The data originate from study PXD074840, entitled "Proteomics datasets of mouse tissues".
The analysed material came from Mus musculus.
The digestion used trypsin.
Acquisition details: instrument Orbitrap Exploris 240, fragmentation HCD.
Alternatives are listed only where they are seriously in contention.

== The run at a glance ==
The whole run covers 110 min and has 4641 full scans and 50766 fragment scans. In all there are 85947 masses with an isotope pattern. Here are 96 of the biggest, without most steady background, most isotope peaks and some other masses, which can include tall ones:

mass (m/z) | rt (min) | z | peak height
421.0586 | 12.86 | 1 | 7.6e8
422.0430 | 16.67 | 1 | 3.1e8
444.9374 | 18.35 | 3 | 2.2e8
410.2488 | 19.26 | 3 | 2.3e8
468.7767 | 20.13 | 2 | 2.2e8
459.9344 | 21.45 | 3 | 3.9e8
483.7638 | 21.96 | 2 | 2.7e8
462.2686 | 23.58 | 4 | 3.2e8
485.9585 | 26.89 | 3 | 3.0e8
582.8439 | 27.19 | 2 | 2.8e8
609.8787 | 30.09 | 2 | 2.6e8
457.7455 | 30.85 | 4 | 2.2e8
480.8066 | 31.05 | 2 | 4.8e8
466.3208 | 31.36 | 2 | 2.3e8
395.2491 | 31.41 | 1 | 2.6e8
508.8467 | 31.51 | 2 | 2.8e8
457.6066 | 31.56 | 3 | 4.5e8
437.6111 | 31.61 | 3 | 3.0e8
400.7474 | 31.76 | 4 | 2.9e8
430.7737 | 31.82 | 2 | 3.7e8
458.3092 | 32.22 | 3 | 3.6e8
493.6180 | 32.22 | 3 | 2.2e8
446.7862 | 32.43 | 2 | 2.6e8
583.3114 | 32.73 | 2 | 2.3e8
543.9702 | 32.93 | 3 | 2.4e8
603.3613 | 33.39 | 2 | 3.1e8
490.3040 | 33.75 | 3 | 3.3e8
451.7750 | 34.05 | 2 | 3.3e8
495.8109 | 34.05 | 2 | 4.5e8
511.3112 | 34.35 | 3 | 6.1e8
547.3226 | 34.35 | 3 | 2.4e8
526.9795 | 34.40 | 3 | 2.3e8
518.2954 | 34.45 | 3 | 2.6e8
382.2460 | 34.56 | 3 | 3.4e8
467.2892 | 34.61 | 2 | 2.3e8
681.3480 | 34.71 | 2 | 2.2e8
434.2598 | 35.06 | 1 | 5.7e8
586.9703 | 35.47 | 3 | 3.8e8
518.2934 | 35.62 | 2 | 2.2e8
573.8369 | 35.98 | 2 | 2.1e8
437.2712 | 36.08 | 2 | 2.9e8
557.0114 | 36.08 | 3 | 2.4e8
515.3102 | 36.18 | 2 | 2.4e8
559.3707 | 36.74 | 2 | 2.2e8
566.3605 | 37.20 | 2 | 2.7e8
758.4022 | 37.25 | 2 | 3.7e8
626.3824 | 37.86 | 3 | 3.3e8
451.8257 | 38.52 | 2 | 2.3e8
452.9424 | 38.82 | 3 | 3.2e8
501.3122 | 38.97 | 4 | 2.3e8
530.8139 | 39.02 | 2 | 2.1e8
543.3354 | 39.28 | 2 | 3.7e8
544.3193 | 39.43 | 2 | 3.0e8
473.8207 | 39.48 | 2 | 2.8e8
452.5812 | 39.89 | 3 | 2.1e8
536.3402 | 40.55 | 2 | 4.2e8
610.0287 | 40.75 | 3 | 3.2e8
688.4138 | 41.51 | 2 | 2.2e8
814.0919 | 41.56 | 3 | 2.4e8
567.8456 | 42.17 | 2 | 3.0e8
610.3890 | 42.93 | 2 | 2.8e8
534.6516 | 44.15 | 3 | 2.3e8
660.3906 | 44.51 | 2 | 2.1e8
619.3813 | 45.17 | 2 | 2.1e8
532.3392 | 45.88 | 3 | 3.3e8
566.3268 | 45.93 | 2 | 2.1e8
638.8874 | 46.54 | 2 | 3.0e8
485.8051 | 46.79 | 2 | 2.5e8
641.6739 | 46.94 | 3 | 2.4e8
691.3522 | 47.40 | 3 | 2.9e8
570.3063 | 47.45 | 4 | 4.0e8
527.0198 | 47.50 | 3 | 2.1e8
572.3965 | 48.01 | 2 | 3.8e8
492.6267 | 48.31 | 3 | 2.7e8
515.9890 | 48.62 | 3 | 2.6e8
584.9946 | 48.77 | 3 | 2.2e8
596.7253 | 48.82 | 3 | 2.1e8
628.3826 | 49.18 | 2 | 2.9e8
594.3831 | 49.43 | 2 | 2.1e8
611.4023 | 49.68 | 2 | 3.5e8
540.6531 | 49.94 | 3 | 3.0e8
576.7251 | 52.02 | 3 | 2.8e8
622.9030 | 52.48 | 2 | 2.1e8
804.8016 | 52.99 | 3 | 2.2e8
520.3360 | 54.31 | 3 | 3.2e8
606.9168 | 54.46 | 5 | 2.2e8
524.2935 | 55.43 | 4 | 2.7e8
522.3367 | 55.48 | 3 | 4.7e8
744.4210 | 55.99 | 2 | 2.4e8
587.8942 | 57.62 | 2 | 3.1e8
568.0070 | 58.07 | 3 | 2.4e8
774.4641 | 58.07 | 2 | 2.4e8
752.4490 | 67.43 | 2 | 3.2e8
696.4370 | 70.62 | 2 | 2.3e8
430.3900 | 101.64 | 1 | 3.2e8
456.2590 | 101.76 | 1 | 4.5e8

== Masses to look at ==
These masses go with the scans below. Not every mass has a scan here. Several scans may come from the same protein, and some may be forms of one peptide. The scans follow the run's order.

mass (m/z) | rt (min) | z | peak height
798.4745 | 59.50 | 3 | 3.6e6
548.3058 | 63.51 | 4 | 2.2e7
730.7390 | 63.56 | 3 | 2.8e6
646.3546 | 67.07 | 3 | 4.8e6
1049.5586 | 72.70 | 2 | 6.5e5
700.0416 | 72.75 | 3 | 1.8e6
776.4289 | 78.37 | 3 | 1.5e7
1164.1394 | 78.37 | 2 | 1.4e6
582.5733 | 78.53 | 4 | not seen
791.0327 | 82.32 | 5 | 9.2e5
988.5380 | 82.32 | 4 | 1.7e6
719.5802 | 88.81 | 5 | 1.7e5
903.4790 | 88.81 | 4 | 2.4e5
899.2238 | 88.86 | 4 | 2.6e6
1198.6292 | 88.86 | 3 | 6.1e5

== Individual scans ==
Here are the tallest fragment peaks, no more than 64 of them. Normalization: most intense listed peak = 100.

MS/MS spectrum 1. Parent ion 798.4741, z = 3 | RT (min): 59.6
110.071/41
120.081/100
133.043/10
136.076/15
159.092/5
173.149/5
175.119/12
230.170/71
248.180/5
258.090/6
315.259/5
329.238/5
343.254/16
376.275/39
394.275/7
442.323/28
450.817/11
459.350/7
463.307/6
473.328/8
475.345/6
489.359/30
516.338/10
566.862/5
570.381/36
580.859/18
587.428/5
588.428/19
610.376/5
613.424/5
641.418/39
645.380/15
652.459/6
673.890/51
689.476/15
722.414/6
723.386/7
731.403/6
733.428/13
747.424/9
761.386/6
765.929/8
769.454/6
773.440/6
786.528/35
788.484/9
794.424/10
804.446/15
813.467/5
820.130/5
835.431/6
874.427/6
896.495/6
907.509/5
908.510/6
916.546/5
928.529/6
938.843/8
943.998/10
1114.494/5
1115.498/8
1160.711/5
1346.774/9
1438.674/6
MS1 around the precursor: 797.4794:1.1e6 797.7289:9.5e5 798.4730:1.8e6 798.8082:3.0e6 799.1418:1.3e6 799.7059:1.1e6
Suggested sequence: (tmt)-K(tmt)VTLMEEGFNPTVIK(tmt)
P(correct): 0.99
From: Long-chain fatty acid transport protein 2 (Slc27a2, O35488)
Peak labels: y1+ at 376.275 | y2+ at 489.359 | y3+ at 588.428 | y4+ at 689.476 | y5+ at 786.528 | b1+ at 587.428 | b3++ at 394.275 | b4++ at 450.817 | b5++ at 516.338 | b6+ at 1160.711 | b6++ at 580.859 | b7++ at 645.380 | b8+ at 1346.774 | b8++ at 673.890 | b9++ at 747.424 | b10++ at 804.446 | imm F at 120.081 | tag ion at 230.170

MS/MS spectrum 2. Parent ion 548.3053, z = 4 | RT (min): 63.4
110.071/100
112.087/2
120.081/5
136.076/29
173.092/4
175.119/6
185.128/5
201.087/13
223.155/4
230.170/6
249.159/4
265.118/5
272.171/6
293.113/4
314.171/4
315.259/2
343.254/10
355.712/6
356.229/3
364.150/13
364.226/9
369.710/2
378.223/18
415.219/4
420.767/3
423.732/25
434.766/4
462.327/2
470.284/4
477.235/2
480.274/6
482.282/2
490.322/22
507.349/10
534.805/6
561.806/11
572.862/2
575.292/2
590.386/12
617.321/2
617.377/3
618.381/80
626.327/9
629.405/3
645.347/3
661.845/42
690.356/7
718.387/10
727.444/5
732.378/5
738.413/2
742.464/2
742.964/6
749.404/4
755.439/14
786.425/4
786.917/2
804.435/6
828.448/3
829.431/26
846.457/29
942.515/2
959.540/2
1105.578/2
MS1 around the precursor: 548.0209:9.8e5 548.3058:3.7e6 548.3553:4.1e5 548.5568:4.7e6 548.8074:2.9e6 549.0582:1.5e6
Suggested sequence: (tmt)-LFQHIAEYLPSYARPR
P(correct): 0.99
From: Long-chain fatty acid transport protein 2 (Slc27a2, O35488)
Peak labels: y1+ at 175.119 | y2+ at 272.171 | y6+ at 749.404 | y7+ at 846.457 | y7++ at 423.732 | y8+ at 959.540 | y8++ at 480.274 | y9++ at 561.806 | y10++ at 626.327 | y11++ at 661.845 | y12++ at 718.387 | y13++ at 786.917 | b1+ at 343.254 | b2+ at 490.322 | b3+ at 618.381 | b4+ at 755.439 | b4++ at 378.223 | b5++ at 434.766 | b6++ at 470.284 | b7++ at 534.805 | y4-NH3+ at 482.282 | y5-NH3+ at 645.347 | y6-NH3+ at 732.378 | y7-H2O+ at 828.448 | y7-NH3+ at 829.431 | y7-NH3++ at 415.219 | y8-NH3+ at 942.515 | y9-NH3+ at 1105.578 | y10-H2O++ at 617.321 | b4-NH3+ at 738.413 | b4-NH3++ at 369.710 | a1+ at 315.259 | a2+ at 462.327 | a3+ at 590.386 | a4+ at 727.444 | internal-AE-CO at 173.092 | internal-IA at 185.128 | internal-AE at 201.087 | internal-EY-CO at 265.118 | internal-EY at 293.113 | internal-IAE at 314.171 | internal-AEY at 364.150 | internal-IAEY at 477.235 | internal-PSYAR at 575.292 | imm H at 110.071 | imm R-NH3 at 112.087 | imm F at 120.081 | imm Y at 136.076 | tag ion at 230.170

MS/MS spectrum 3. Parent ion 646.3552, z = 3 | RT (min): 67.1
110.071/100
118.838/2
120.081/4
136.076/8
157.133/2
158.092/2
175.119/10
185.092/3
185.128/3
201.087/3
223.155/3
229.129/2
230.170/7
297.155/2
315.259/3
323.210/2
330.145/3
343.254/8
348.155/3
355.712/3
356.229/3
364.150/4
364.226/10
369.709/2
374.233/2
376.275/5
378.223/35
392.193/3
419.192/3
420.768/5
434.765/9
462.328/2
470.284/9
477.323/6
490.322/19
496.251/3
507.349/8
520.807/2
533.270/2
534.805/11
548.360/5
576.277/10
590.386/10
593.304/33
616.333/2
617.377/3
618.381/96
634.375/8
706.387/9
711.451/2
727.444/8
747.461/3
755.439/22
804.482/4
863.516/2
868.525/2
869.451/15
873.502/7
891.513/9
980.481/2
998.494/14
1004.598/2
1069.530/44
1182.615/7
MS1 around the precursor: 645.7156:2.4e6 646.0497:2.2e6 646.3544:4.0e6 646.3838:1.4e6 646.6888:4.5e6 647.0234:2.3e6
Against scan 2, this peptide measures about 253.15 Da lighter. The peaks in common include scan 2's b2+, b3+, b4+, b4++, b5++, b6++, b7++ and y1+. Moved by the same mass, divided by the ion's charge: that scan's y6+ to 496.251 (y4+ here), y7+ to 593.304 (y5+ here), y7++ to 297.155 (y5++ here), y8+ to 706.387 (y6+ here).
Suggested sequence: (tmt)-LFQHIAEYLPSYAR
P(correct): 0.99
From: Long-chain fatty acid transport protein 2 (Slc27a2, O35488)
Peak labels: y1+ at 175.119 | y4+ at 496.251 | y5+ at 593.304 | y5++ at 297.155 | y6+ at 706.387 | y7+ at 869.451 | y8+ at 998.494 | y9+ at 1069.530 | y10+ at 1182.615 | b1+ at 343.254 | b2+ at 490.322 | b3+ at 618.381 | b4+ at 755.439 | b4++ at 378.223 | b5+ at 868.525 | b5++ at 434.765 | b6++ at 470.284 | b7++ at 534.805 | b8++ at 616.333 | y1-NH3+ at 158.092 | y2-NH3+ at 229.129 | y3-NH3+ at 392.193 | y5-NH3+ at 576.277 | y8-H2O+ at 980.481 | b4-NH3++ at 369.709 | a1+ at 315.259 | a2+ at 462.328 | a3+ at 590.386 | a4+ at 727.444 | internal-IA-CO at 157.133 | internal-PS at 185.092 | internal-IA at 185.128 | internal-AE at 201.087 | internal-PSY-H2O at 330.145 | internal-PSY at 348.155 | internal-AEY at 364.150 | internal-PSYA at 419.192 | imm H at 110.071 | imm F at 120.081 | imm Y at 136.076 | tag ion at 230.170

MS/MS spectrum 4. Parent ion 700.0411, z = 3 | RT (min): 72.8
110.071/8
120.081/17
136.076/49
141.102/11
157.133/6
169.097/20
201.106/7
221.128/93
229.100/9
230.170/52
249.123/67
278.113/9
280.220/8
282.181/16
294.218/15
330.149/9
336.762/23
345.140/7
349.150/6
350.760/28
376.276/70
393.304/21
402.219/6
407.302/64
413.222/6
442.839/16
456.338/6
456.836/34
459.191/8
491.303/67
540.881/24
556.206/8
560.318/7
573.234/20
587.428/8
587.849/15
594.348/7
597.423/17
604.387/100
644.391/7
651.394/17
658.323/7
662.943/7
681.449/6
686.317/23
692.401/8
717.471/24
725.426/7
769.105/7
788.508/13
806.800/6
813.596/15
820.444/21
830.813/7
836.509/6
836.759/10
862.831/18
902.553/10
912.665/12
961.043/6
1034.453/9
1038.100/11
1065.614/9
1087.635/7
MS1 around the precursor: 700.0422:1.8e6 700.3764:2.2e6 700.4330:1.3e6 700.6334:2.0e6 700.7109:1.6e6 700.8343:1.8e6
Suggested sequence: TFVPMTENIYNAIIDK(tmt)
P(correct): 0.99
From: Long-chain fatty acid transport protein 2 (Slc27a2, O35488)
Peak labels: y1+ at 376.276 | y2+ at 491.303 | y3+ at 604.387 | y4+ at 717.471 | y5+ at 788.508 | y6+ at 902.553 | y7+ at 1065.614 | b2+ at 249.123 | a2+ at 221.128 | internal-PM-CO at 201.106 | internal-PM at 229.100 | internal-YN at 278.113 | internal-PMT at 330.149 | internal-TEN at 345.140 | internal-YNA at 349.150 | internal-PMTE at 459.191 | internal-PMTEN at 573.234 | internal-PMTENI at 686.317 | imm F at 120.081 | imm Y at 136.076 | tag ion at 230.170

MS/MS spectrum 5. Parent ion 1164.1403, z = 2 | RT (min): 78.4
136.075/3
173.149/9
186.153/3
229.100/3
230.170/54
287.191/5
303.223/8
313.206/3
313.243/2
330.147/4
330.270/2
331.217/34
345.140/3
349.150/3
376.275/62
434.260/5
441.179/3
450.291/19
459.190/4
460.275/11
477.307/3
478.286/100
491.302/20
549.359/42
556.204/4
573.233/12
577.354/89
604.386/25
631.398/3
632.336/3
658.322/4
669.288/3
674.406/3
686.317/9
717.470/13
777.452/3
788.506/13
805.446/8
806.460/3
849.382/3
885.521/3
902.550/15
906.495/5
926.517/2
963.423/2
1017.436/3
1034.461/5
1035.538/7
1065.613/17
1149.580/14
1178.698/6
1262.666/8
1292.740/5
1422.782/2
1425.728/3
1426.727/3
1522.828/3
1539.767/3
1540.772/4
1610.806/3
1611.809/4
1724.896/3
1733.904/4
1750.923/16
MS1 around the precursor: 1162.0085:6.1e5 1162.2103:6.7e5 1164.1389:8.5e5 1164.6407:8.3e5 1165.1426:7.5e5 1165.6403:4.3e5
Compared with scan 4, this peptide measures about 229.16 Da heavier. Recurring here: scan 4's y1+, y2+, y3+, y4+, y5+, y6+ and y7+. Moved by the same mass: scan 4's b2+ to 478.286.
Suggested sequence: (tmt)-TFVPMTENIYNAIIDK(tmt)
P(correct): 0.99
From: Long-chain fatty acid transport protein 2 (Slc27a2, O35488)
Peak labels: y1+ at 376.275 | y2+ at 491.302 | y3+ at 604.386 | y4+ at 717.470 | y5+ at 788.506 | y6+ at 902.550 | y7+ at 1065.613 | y8+ at 1178.698 | y9+ at 1292.740 | y11+ at 1522.828 | y13+ at 1750.923 | b1+ at 331.217 | b2+ at 478.286 | b3+ at 577.354 | b4+ at 674.406 | b5+ at 805.446 | b6+ at 906.495 | b7+ at 1035.538 | b8+ at 1149.580 | b9+ at 1262.666 | b10+ at 1425.728 | b11+ at 1539.767 | b12+ at 1610.806 | y6-NH3+ at 885.521 | y13-NH3+ at 1733.904 | b2-H2O+ at 460.275 | a1+ at 303.223 | a2+ at 450.291 | a3+ at 549.359 | a5+ at 777.452 | internal-PM at 229.100 | internal-PMT at 330.147 | internal-TEN at 345.140 | internal-YNA at 349.150 | internal-PMTE at 459.190 | internal-PMTEN at 573.233 | internal-PMTENI at 686.317 | imm Y at 136.075 | tag ion at 230.170 | b10+ 13C at 1426.727 | b11+ 13C at 1540.772 | b12+ 13C at 1611.809

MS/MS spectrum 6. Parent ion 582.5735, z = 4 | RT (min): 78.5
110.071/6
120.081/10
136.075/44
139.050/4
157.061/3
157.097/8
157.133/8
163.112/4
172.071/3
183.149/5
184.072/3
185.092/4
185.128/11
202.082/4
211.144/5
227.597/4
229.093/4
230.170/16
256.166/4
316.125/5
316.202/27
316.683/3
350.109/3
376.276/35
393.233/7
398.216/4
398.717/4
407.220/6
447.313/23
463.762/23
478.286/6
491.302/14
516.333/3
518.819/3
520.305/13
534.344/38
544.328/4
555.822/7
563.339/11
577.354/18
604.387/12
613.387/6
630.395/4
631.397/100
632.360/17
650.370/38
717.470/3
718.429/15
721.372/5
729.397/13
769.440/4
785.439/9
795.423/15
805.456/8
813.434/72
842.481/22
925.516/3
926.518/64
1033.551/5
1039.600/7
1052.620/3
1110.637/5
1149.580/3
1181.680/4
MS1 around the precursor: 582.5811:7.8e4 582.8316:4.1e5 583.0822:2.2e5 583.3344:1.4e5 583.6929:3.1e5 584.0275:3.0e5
Same neutral mass as scan 5, at another charge and at about the same time. Shared peaks include that scan's b2+, b3+, b8+, y1+, y2+, y3+ and y4+.
Suggested sequence: (tmt)-TFVPMTENIYNAIIDK(tmt)
P(correct): 0.99
From: Long-chain fatty acid transport protein 2 (Slc27a2, O35488)
Peak labels: y1+ at 376.276 | y2+ at 491.302 | y3+ at 604.387 | y4+ at 717.470 | b2+ at 478.286 | b3+ at 577.354 | b8+ at 1149.580 | imm F at 120.081 | imm Y at 136.075 | tag ion at 230.170

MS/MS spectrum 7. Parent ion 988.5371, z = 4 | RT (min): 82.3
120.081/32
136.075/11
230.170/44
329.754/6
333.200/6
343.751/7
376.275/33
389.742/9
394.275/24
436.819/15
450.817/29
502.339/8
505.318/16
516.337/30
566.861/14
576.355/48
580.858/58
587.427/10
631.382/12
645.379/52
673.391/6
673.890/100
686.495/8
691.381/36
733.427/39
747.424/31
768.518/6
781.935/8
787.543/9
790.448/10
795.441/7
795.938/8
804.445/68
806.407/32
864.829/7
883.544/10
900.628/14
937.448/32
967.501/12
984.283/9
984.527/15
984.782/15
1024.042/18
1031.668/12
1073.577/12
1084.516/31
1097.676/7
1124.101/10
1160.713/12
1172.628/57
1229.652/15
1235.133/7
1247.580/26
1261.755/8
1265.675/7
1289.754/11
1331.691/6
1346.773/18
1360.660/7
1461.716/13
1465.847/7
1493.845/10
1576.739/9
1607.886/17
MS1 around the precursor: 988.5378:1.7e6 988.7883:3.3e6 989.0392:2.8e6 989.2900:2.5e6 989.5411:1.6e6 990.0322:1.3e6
Compared with scan 1, this peptide measures about 1557.72 Da heavier. Shared peaks include scan 1's b6+, b6++, b7++, b8+, b8++, b9++, b10++ and y1+.
Suggested sequence: (tmt)-K(tmt)VTLMEEGFNPTVIK(tmt)DTLYFMDDAEK(tmt)
P(correct): 0.99
From: Long-chain fatty acid transport protein 2 (Slc27a2, O35488)
Peak labels: y1+ at 376.275 | y2+ at 505.318 | y3+ at 576.355 | y4+ at 691.381 | y5+ at 806.407 | y6+ at 937.448 | y7+ at 1084.516 | y8+ at 1247.580 | y9+ at 1360.660 | y10+ at 1461.716 | y11+ at 1576.739 | y12++ at 967.501 | y13++ at 1024.042 | y14++ at 1073.577 | y15++ at 1124.101 | y16++ at 1172.628 | y17++ at 1229.652 | y19++ at 1331.691 | b1+ at 587.427 | b2+ at 686.495 | b2++ at 343.751 | b3+ at 787.543 | b3++ at 394.275 | b4+ at 900.628 | b4++ at 450.817 | b5+ at 1031.668 | b5++ at 516.337 | b6+ at 1160.713 | b6++ at 580.858 | b7+ at 1289.754 | b7++ at 645.379 | b8+ at 1346.773 | b8++ at 673.890 | b9+ at 1493.845 | b9++ at 747.424 | b10+ at 1607.886 | b10++ at 804.445 | b10-H2O++ at 795.441 | b10-NH3++ at 795.938 | a7+ at 1261.755 | a9+ at 1465.847 | prec-NH3++++ at 984.283 | internal-PTVIK(tmt) at 768.518 | internal-PTVIK(tmt)D at 883.544 | imm F at 120.081 | imm Y at 136.075 | tag ion at 230.170 | prec-NH3++++ 13C at 984.527 | prec-NH3++++ 13C2 at 984.782

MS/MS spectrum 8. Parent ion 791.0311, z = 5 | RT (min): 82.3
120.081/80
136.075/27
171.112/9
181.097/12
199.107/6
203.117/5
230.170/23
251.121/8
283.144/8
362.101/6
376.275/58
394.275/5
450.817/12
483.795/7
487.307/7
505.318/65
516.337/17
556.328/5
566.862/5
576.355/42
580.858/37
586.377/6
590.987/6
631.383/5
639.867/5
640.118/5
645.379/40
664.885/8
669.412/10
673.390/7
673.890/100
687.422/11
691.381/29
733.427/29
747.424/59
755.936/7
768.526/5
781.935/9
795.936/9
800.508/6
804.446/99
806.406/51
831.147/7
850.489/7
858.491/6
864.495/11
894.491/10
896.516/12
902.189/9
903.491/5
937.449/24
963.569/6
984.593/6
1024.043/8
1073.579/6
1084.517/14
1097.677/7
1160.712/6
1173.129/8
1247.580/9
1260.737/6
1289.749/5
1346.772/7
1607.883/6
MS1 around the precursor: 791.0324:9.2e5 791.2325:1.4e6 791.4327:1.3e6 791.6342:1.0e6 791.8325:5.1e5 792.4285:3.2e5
Same neutral mass as scan 7, at another charge and at about the same time. Shared peaks include scan 7's y3+, y4+, y5+, y6+, y7+, y8+, y13++ and y14++.
Suggested sequence: (tmt)-K(tmt)VTLMEEGFNPTVIK(tmt)DTLYFMDDAEK(tmt)
P(correct): 0.99
From: Long-chain fatty acid transport protein 2 (Slc27a2, O35488)
Peak labels: y1+ at 376.275 | y2+ at 505.318 | y3+ at 576.355 | y4+ at 691.381 | y5+ at 806.406 | y6+ at 937.449 | y7+ at 1084.517 | y8+ at 1247.580 | y13++ at 1024.043 | y14++ at 1073.579 | b3++ at 394.275 | b4++ at 450.817 | b5++ at 516.337 | b6+ at 1160.712 | b6++ at 580.858 | b7+ at 1289.749 | b7++ at 645.379 | b8+ at 1346.772 | b8++ at 673.890 | b9++ at 747.424 | b10+ at 1607.883 | b10++ at 804.446 | b12++ at 903.491 | b17+++ at 864.495 | b18+++ at 902.189 | y2-H2O+ at 487.307 | b8-H2O++ at 664.885 | b10-NH3++ at 795.936 | b12-H2O++ at 894.491 | internal-PT-CO at 171.112 | internal-PT-H2O at 181.097 | internal-PT at 199.107 | internal-MDD at 362.101 | internal-IK(tmt)D at 586.377 | internal-IK(tmt)DT at 687.422 | imm F at 120.081 | imm Y at 136.075 | tag ion at 230.170

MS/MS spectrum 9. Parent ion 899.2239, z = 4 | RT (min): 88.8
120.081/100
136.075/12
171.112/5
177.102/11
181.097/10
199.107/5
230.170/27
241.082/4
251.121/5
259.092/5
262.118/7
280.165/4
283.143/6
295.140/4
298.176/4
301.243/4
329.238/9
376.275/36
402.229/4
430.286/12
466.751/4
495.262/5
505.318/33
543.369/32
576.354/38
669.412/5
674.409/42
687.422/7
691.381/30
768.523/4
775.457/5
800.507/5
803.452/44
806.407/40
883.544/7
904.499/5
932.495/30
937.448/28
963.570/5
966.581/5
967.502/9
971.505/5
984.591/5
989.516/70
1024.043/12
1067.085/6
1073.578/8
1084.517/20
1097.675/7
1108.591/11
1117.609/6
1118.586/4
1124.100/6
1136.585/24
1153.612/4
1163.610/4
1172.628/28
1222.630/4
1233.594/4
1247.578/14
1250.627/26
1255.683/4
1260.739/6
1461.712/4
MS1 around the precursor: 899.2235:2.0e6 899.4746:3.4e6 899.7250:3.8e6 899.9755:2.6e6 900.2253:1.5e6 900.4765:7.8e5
Relative to scan 8, the neutral mass is about 357.25 Da lighter. Shared peaks include that scan's y3+, y4+, y5+, y6+, y7+, y8+, y13++ and y14++. Moved by the same mass: scan 8's b6+ to 803.452 (b5+ here), b7+ to 932.495 (b6+ here), b8+ to 989.516 (b7+ here), b10+ to 1250.627 (b9+ here).
Suggested sequence: (tmt)-VTLMEEGFNPTVIK(tmt)DTLYFMDDAEK(tmt)
P(correct): 0.99
From: Long-chain fatty acid transport protein 2 (Slc27a2, O35488)
Peak labels: y1+ at 376.275 | y2+ at 505.318 | y3+ at 576.354 | y4+ at 691.381 | y5+ at 806.407 | y6+ at 937.448 | y7+ at 1084.517 | y8+ at 1247.578 | y10+ at 1461.712 | y12++ at 967.502 | y13++ at 1024.043 | y14++ at 1073.578 | y15++ at 1124.100 | y16++ at 1172.628 | b1+ at 329.238 | b2+ at 430.286 | b3+ at 543.369 | b4+ at 674.409 | b5+ at 803.452 | b6+ at 932.495 | b7+ at 989.516 | b8+ at 1136.585 | b9+ at 1250.627 | b15++ at 1067.085 | b16++ at 1117.609 | b18++ at 1255.683 | y3-NH3++ at 280.165 | b7-H2O+ at 971.505 | b9-NH3+ at 1233.594 | a1+ at 301.243 | a5+ at 775.457 | a6+ at 904.499 | a8+ at 1108.591 | a9+ at 1222.630 | internal-PT-CO at 171.112 | internal-PT-H2O at 181.097 | internal-PT at 199.107 | internal-EE-H2O at 241.082 | internal-EE at 259.092 | internal-FN at 262.118 | internal-PTV at 298.176 | internal-IK(tmt)DT at 687.422 | internal-PTVIK(tmt)D at 883.544 | imm F at 120.081 | imm Y at 136.075 | tag ion at 230.170

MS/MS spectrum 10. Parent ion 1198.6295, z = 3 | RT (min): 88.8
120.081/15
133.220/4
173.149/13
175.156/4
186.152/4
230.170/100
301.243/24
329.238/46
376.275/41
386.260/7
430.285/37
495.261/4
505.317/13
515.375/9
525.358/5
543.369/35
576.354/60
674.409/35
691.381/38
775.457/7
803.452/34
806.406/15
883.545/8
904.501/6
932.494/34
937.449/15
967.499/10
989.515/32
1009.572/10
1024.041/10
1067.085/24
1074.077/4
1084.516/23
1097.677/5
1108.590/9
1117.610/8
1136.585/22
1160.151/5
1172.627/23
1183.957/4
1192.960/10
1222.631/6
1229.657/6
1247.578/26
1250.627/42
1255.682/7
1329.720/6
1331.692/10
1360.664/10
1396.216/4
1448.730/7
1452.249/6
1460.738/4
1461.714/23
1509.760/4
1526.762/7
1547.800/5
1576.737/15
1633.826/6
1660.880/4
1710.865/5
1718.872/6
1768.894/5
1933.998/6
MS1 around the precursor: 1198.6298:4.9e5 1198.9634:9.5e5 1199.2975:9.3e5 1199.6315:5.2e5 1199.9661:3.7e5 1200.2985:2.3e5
The same neutral mass as scan 9, at another charge and at about the same time. The peaks in common include scan 9's y5+, y6+, y7+, y8+, y10+, y12++, y13++ and y16++.
Suggested sequence: (tmt)-VTLMEEGFNPTVIK(tmt)DTLYFMDDAEK(tmt)
P(correct): 0.99
From: Long-chain fatty acid transport protein 2 (Slc27a2, O35488)
Peak labels: y1+ at 376.275 | y2+ at 505.317 | y3+ at 576.354 | y4+ at 691.381 | y5+ at 806.406 | y6+ at 937.449 | y7+ at 1084.516 | y8+ at 1247.578 | y9+ at 1360.664 | y10+ at 1461.714 | y11+ at 1576.737 | y12+ at 1933.998 | y12++ at 967.499 | y13++ at 1024.041 | y16++ at 1172.627 | y17++ at 1229.657 | y19++ at 1331.692 | y20++ at 1396.216 | y21++ at 1460.738 | b1+ at 329.238 | b2+ at 430.285 | b3+ at 543.369 | b4+ at 674.409 | b5+ at 803.452 | b6+ at 932.494 | b7+ at 989.515 | b8+ at 1136.585 | b9+ at 1250.627 | b11+ at 1448.730 | b12+ at 1547.800 | b13+ at 1660.880 | b14++ at 1009.572 | b15++ at 1067.085 | b16++ at 1117.610 | b18++ at 1255.682 | b21++ at 1452.249 | b22++ at 1509.760 | b3-H2O+ at 525.358 | a1+ at 301.243 | a3+ at 515.375 | a5+ at 775.457 | a6+ at 904.501 | a8+ at 1108.590 | a9+ at 1222.631 | prec-NH3+++ at 1192.960 | internal-PTVIK(tmt)D at 883.545 | imm F at 120.081 | tag ion at 230.170

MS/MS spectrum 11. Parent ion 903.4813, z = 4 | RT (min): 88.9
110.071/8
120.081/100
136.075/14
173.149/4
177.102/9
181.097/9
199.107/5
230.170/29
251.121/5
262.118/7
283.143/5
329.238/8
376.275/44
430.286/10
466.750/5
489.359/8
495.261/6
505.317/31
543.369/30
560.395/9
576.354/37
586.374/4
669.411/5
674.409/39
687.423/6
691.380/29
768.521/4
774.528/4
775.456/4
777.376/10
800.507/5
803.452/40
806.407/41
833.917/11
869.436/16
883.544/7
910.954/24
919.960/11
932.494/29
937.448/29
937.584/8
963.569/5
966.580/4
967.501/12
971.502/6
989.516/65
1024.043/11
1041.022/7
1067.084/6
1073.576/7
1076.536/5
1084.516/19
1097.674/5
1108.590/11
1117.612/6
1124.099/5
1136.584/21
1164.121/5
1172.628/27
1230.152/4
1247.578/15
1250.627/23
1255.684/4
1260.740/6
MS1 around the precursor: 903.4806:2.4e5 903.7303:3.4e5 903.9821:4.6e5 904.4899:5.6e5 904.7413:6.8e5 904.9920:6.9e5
Suggested sequence: (tmt)-VTLMEEGFNP(ox)TVIK(tmt)DTLYFMDDAEK(tmt) at M+1
P(correct): 0.90
From: Long-chain fatty acid transport protein 2 (Slc27a2, O35488)
Peak labels: y1+ at 376.275 | y2+ at 505.317 | y3+ at 576.354 | y4+ at 691.380 | y5+ at 806.407 | y6+ at 937.448 | y7+ at 1084.516 | y8+ at 1247.578 | y12++ at 967.501 | y13++ at 1024.043 | y14++ at 1073.576 | y15++ at 1124.099 | b1+ at 329.238 | b2+ at 430.286 | b3+ at 543.369 | b4+ at 674.409 | b5+ at 803.452 | b6+ at 932.494 | b7+ at 989.516 | b8+ at 1136.584 | b9+ at 1250.627 | b7-H2O+ at 971.502 | a5+ at 775.456 | a8+ at 1108.590 | internal-FN at 262.118 | internal-IK(tmt)D at 586.374 | internal-IK(tmt)DT at 687.423 | imm F at 120.081 | imm Y at 136.075 | tag ion at 230.170

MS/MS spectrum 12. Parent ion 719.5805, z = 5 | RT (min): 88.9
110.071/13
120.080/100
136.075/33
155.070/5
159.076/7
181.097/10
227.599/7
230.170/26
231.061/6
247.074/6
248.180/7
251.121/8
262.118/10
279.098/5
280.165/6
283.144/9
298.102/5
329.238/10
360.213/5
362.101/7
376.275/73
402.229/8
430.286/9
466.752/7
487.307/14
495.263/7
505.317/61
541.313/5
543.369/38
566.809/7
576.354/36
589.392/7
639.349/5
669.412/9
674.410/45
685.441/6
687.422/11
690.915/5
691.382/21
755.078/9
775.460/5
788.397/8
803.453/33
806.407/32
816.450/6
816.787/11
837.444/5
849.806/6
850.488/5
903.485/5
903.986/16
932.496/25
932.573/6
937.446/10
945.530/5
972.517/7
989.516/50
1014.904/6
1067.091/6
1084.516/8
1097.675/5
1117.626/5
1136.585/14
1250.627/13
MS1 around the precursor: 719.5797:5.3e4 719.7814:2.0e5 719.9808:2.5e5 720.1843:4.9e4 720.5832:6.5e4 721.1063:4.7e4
Same neutral mass as scan 9, in a different charge state and at about the same time. The peaks in common include that scan's b15++, y1+, y2+, y3+, y4+, y5+, y6+ and y7+.
Suggested sequence: (tmt)-VTLMEEGFNPTVIK(tmt)DTLYFMDDAEK(tmt)
P(correct): 0.99
From: Long-chain fatty acid transport protein 2 (Slc27a2, O35488)
Peak labels: y1+ at 376.275 | y2+ at 505.317 | y3+ at 576.354 | y4+ at 691.382 | y5+ at 806.407 | y6+ at 937.446 | y7+ at 1084.516 | b1+ at 329.238 | b2+ at 430.286 | b3+ at 543.369 | b4+ at 674.410 | b5+ at 803.453 | b6+ at 932.496 | b7+ at 989.516 | b8+ at 1136.585 | b9+ at 1250.627 | b15++ at 1067.091 | y2-H2O+ at 487.307 | y3-NH3++ at 280.165 | y5-H2O+ at 788.397 | a5+ at 775.460 | internal-DD at 231.061 | internal-MD at 247.074 | internal-FN at 262.118 | internal-MDD at 362.101 | internal-VIK(tmt)D at 685.441 | internal-IK(tmt)DT at 687.422 | imm F at 120.080 | imm Y at 136.075 | tag ion at 230.170

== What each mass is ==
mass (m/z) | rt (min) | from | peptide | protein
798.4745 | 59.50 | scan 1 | (tmt)-K(tmt)VTLMEEGFNPTVIK(tmt) | Slc27a2
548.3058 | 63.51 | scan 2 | (tmt)-LFQHIAEYLPSYARPR | Slc27a2
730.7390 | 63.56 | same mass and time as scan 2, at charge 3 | (tmt)-LFQHIAEYLPSYARPR | Slc27a2
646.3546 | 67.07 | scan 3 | (tmt)-LFQHIAEYLPSYAR | Slc27a2
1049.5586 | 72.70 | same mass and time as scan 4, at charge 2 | TFVPMTENIYNAIIDK(tmt) | Slc27a2
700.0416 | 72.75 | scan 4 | TFVPMTENIYNAIIDK(tmt) | Slc27a2
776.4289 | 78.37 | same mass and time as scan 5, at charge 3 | (tmt)-TFVPMTENIYNAIIDK(tmt) | Slc27a2
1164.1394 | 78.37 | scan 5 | (tmt)-TFVPMTENIYNAIIDK(tmt) | Slc27a2
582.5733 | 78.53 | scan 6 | (tmt)-TFVPMTENIYNAIIDK(tmt) | Slc27a2
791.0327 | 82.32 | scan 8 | (tmt)-K(tmt)VTLMEEGFNPTVIK(tmt)DTLYFMDDAEK(tmt) | Slc27a2
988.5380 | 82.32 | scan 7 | (tmt)-K(tmt)VTLMEEGFNPTVIK(tmt)DTLYFMDDAEK(tmt) | Slc27a2
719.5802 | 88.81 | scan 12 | (tmt)-VTLMEEGFNPTVIK(tmt)DTLYFMDDAEK(tmt) | Slc27a2
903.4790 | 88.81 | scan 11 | (tmt)-VTLMEEGFNP(ox)TVIK(tmt)DTLYFMDDAEK(tmt) at M+1 | Slc27a2
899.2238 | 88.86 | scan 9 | (tmt)-VTLMEEGFNPTVIK(tmt)DTLYFMDDAEK(tmt) | Slc27a2
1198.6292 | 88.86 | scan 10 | (tmt)-VTLMEEGFNPTVIK(tmt)DTLYFMDDAEK(tmt) | Slc27a2

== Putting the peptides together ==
- Scans 1, 2, 3, 4, 5, 6, 7, 8, 9, 10, 11 and 12: 6 peptides of Long-chain fatty acid transport protein 2 (Slc27a2, O35488). These scans cover residues 542-557 and 575-616 of its 620 residues.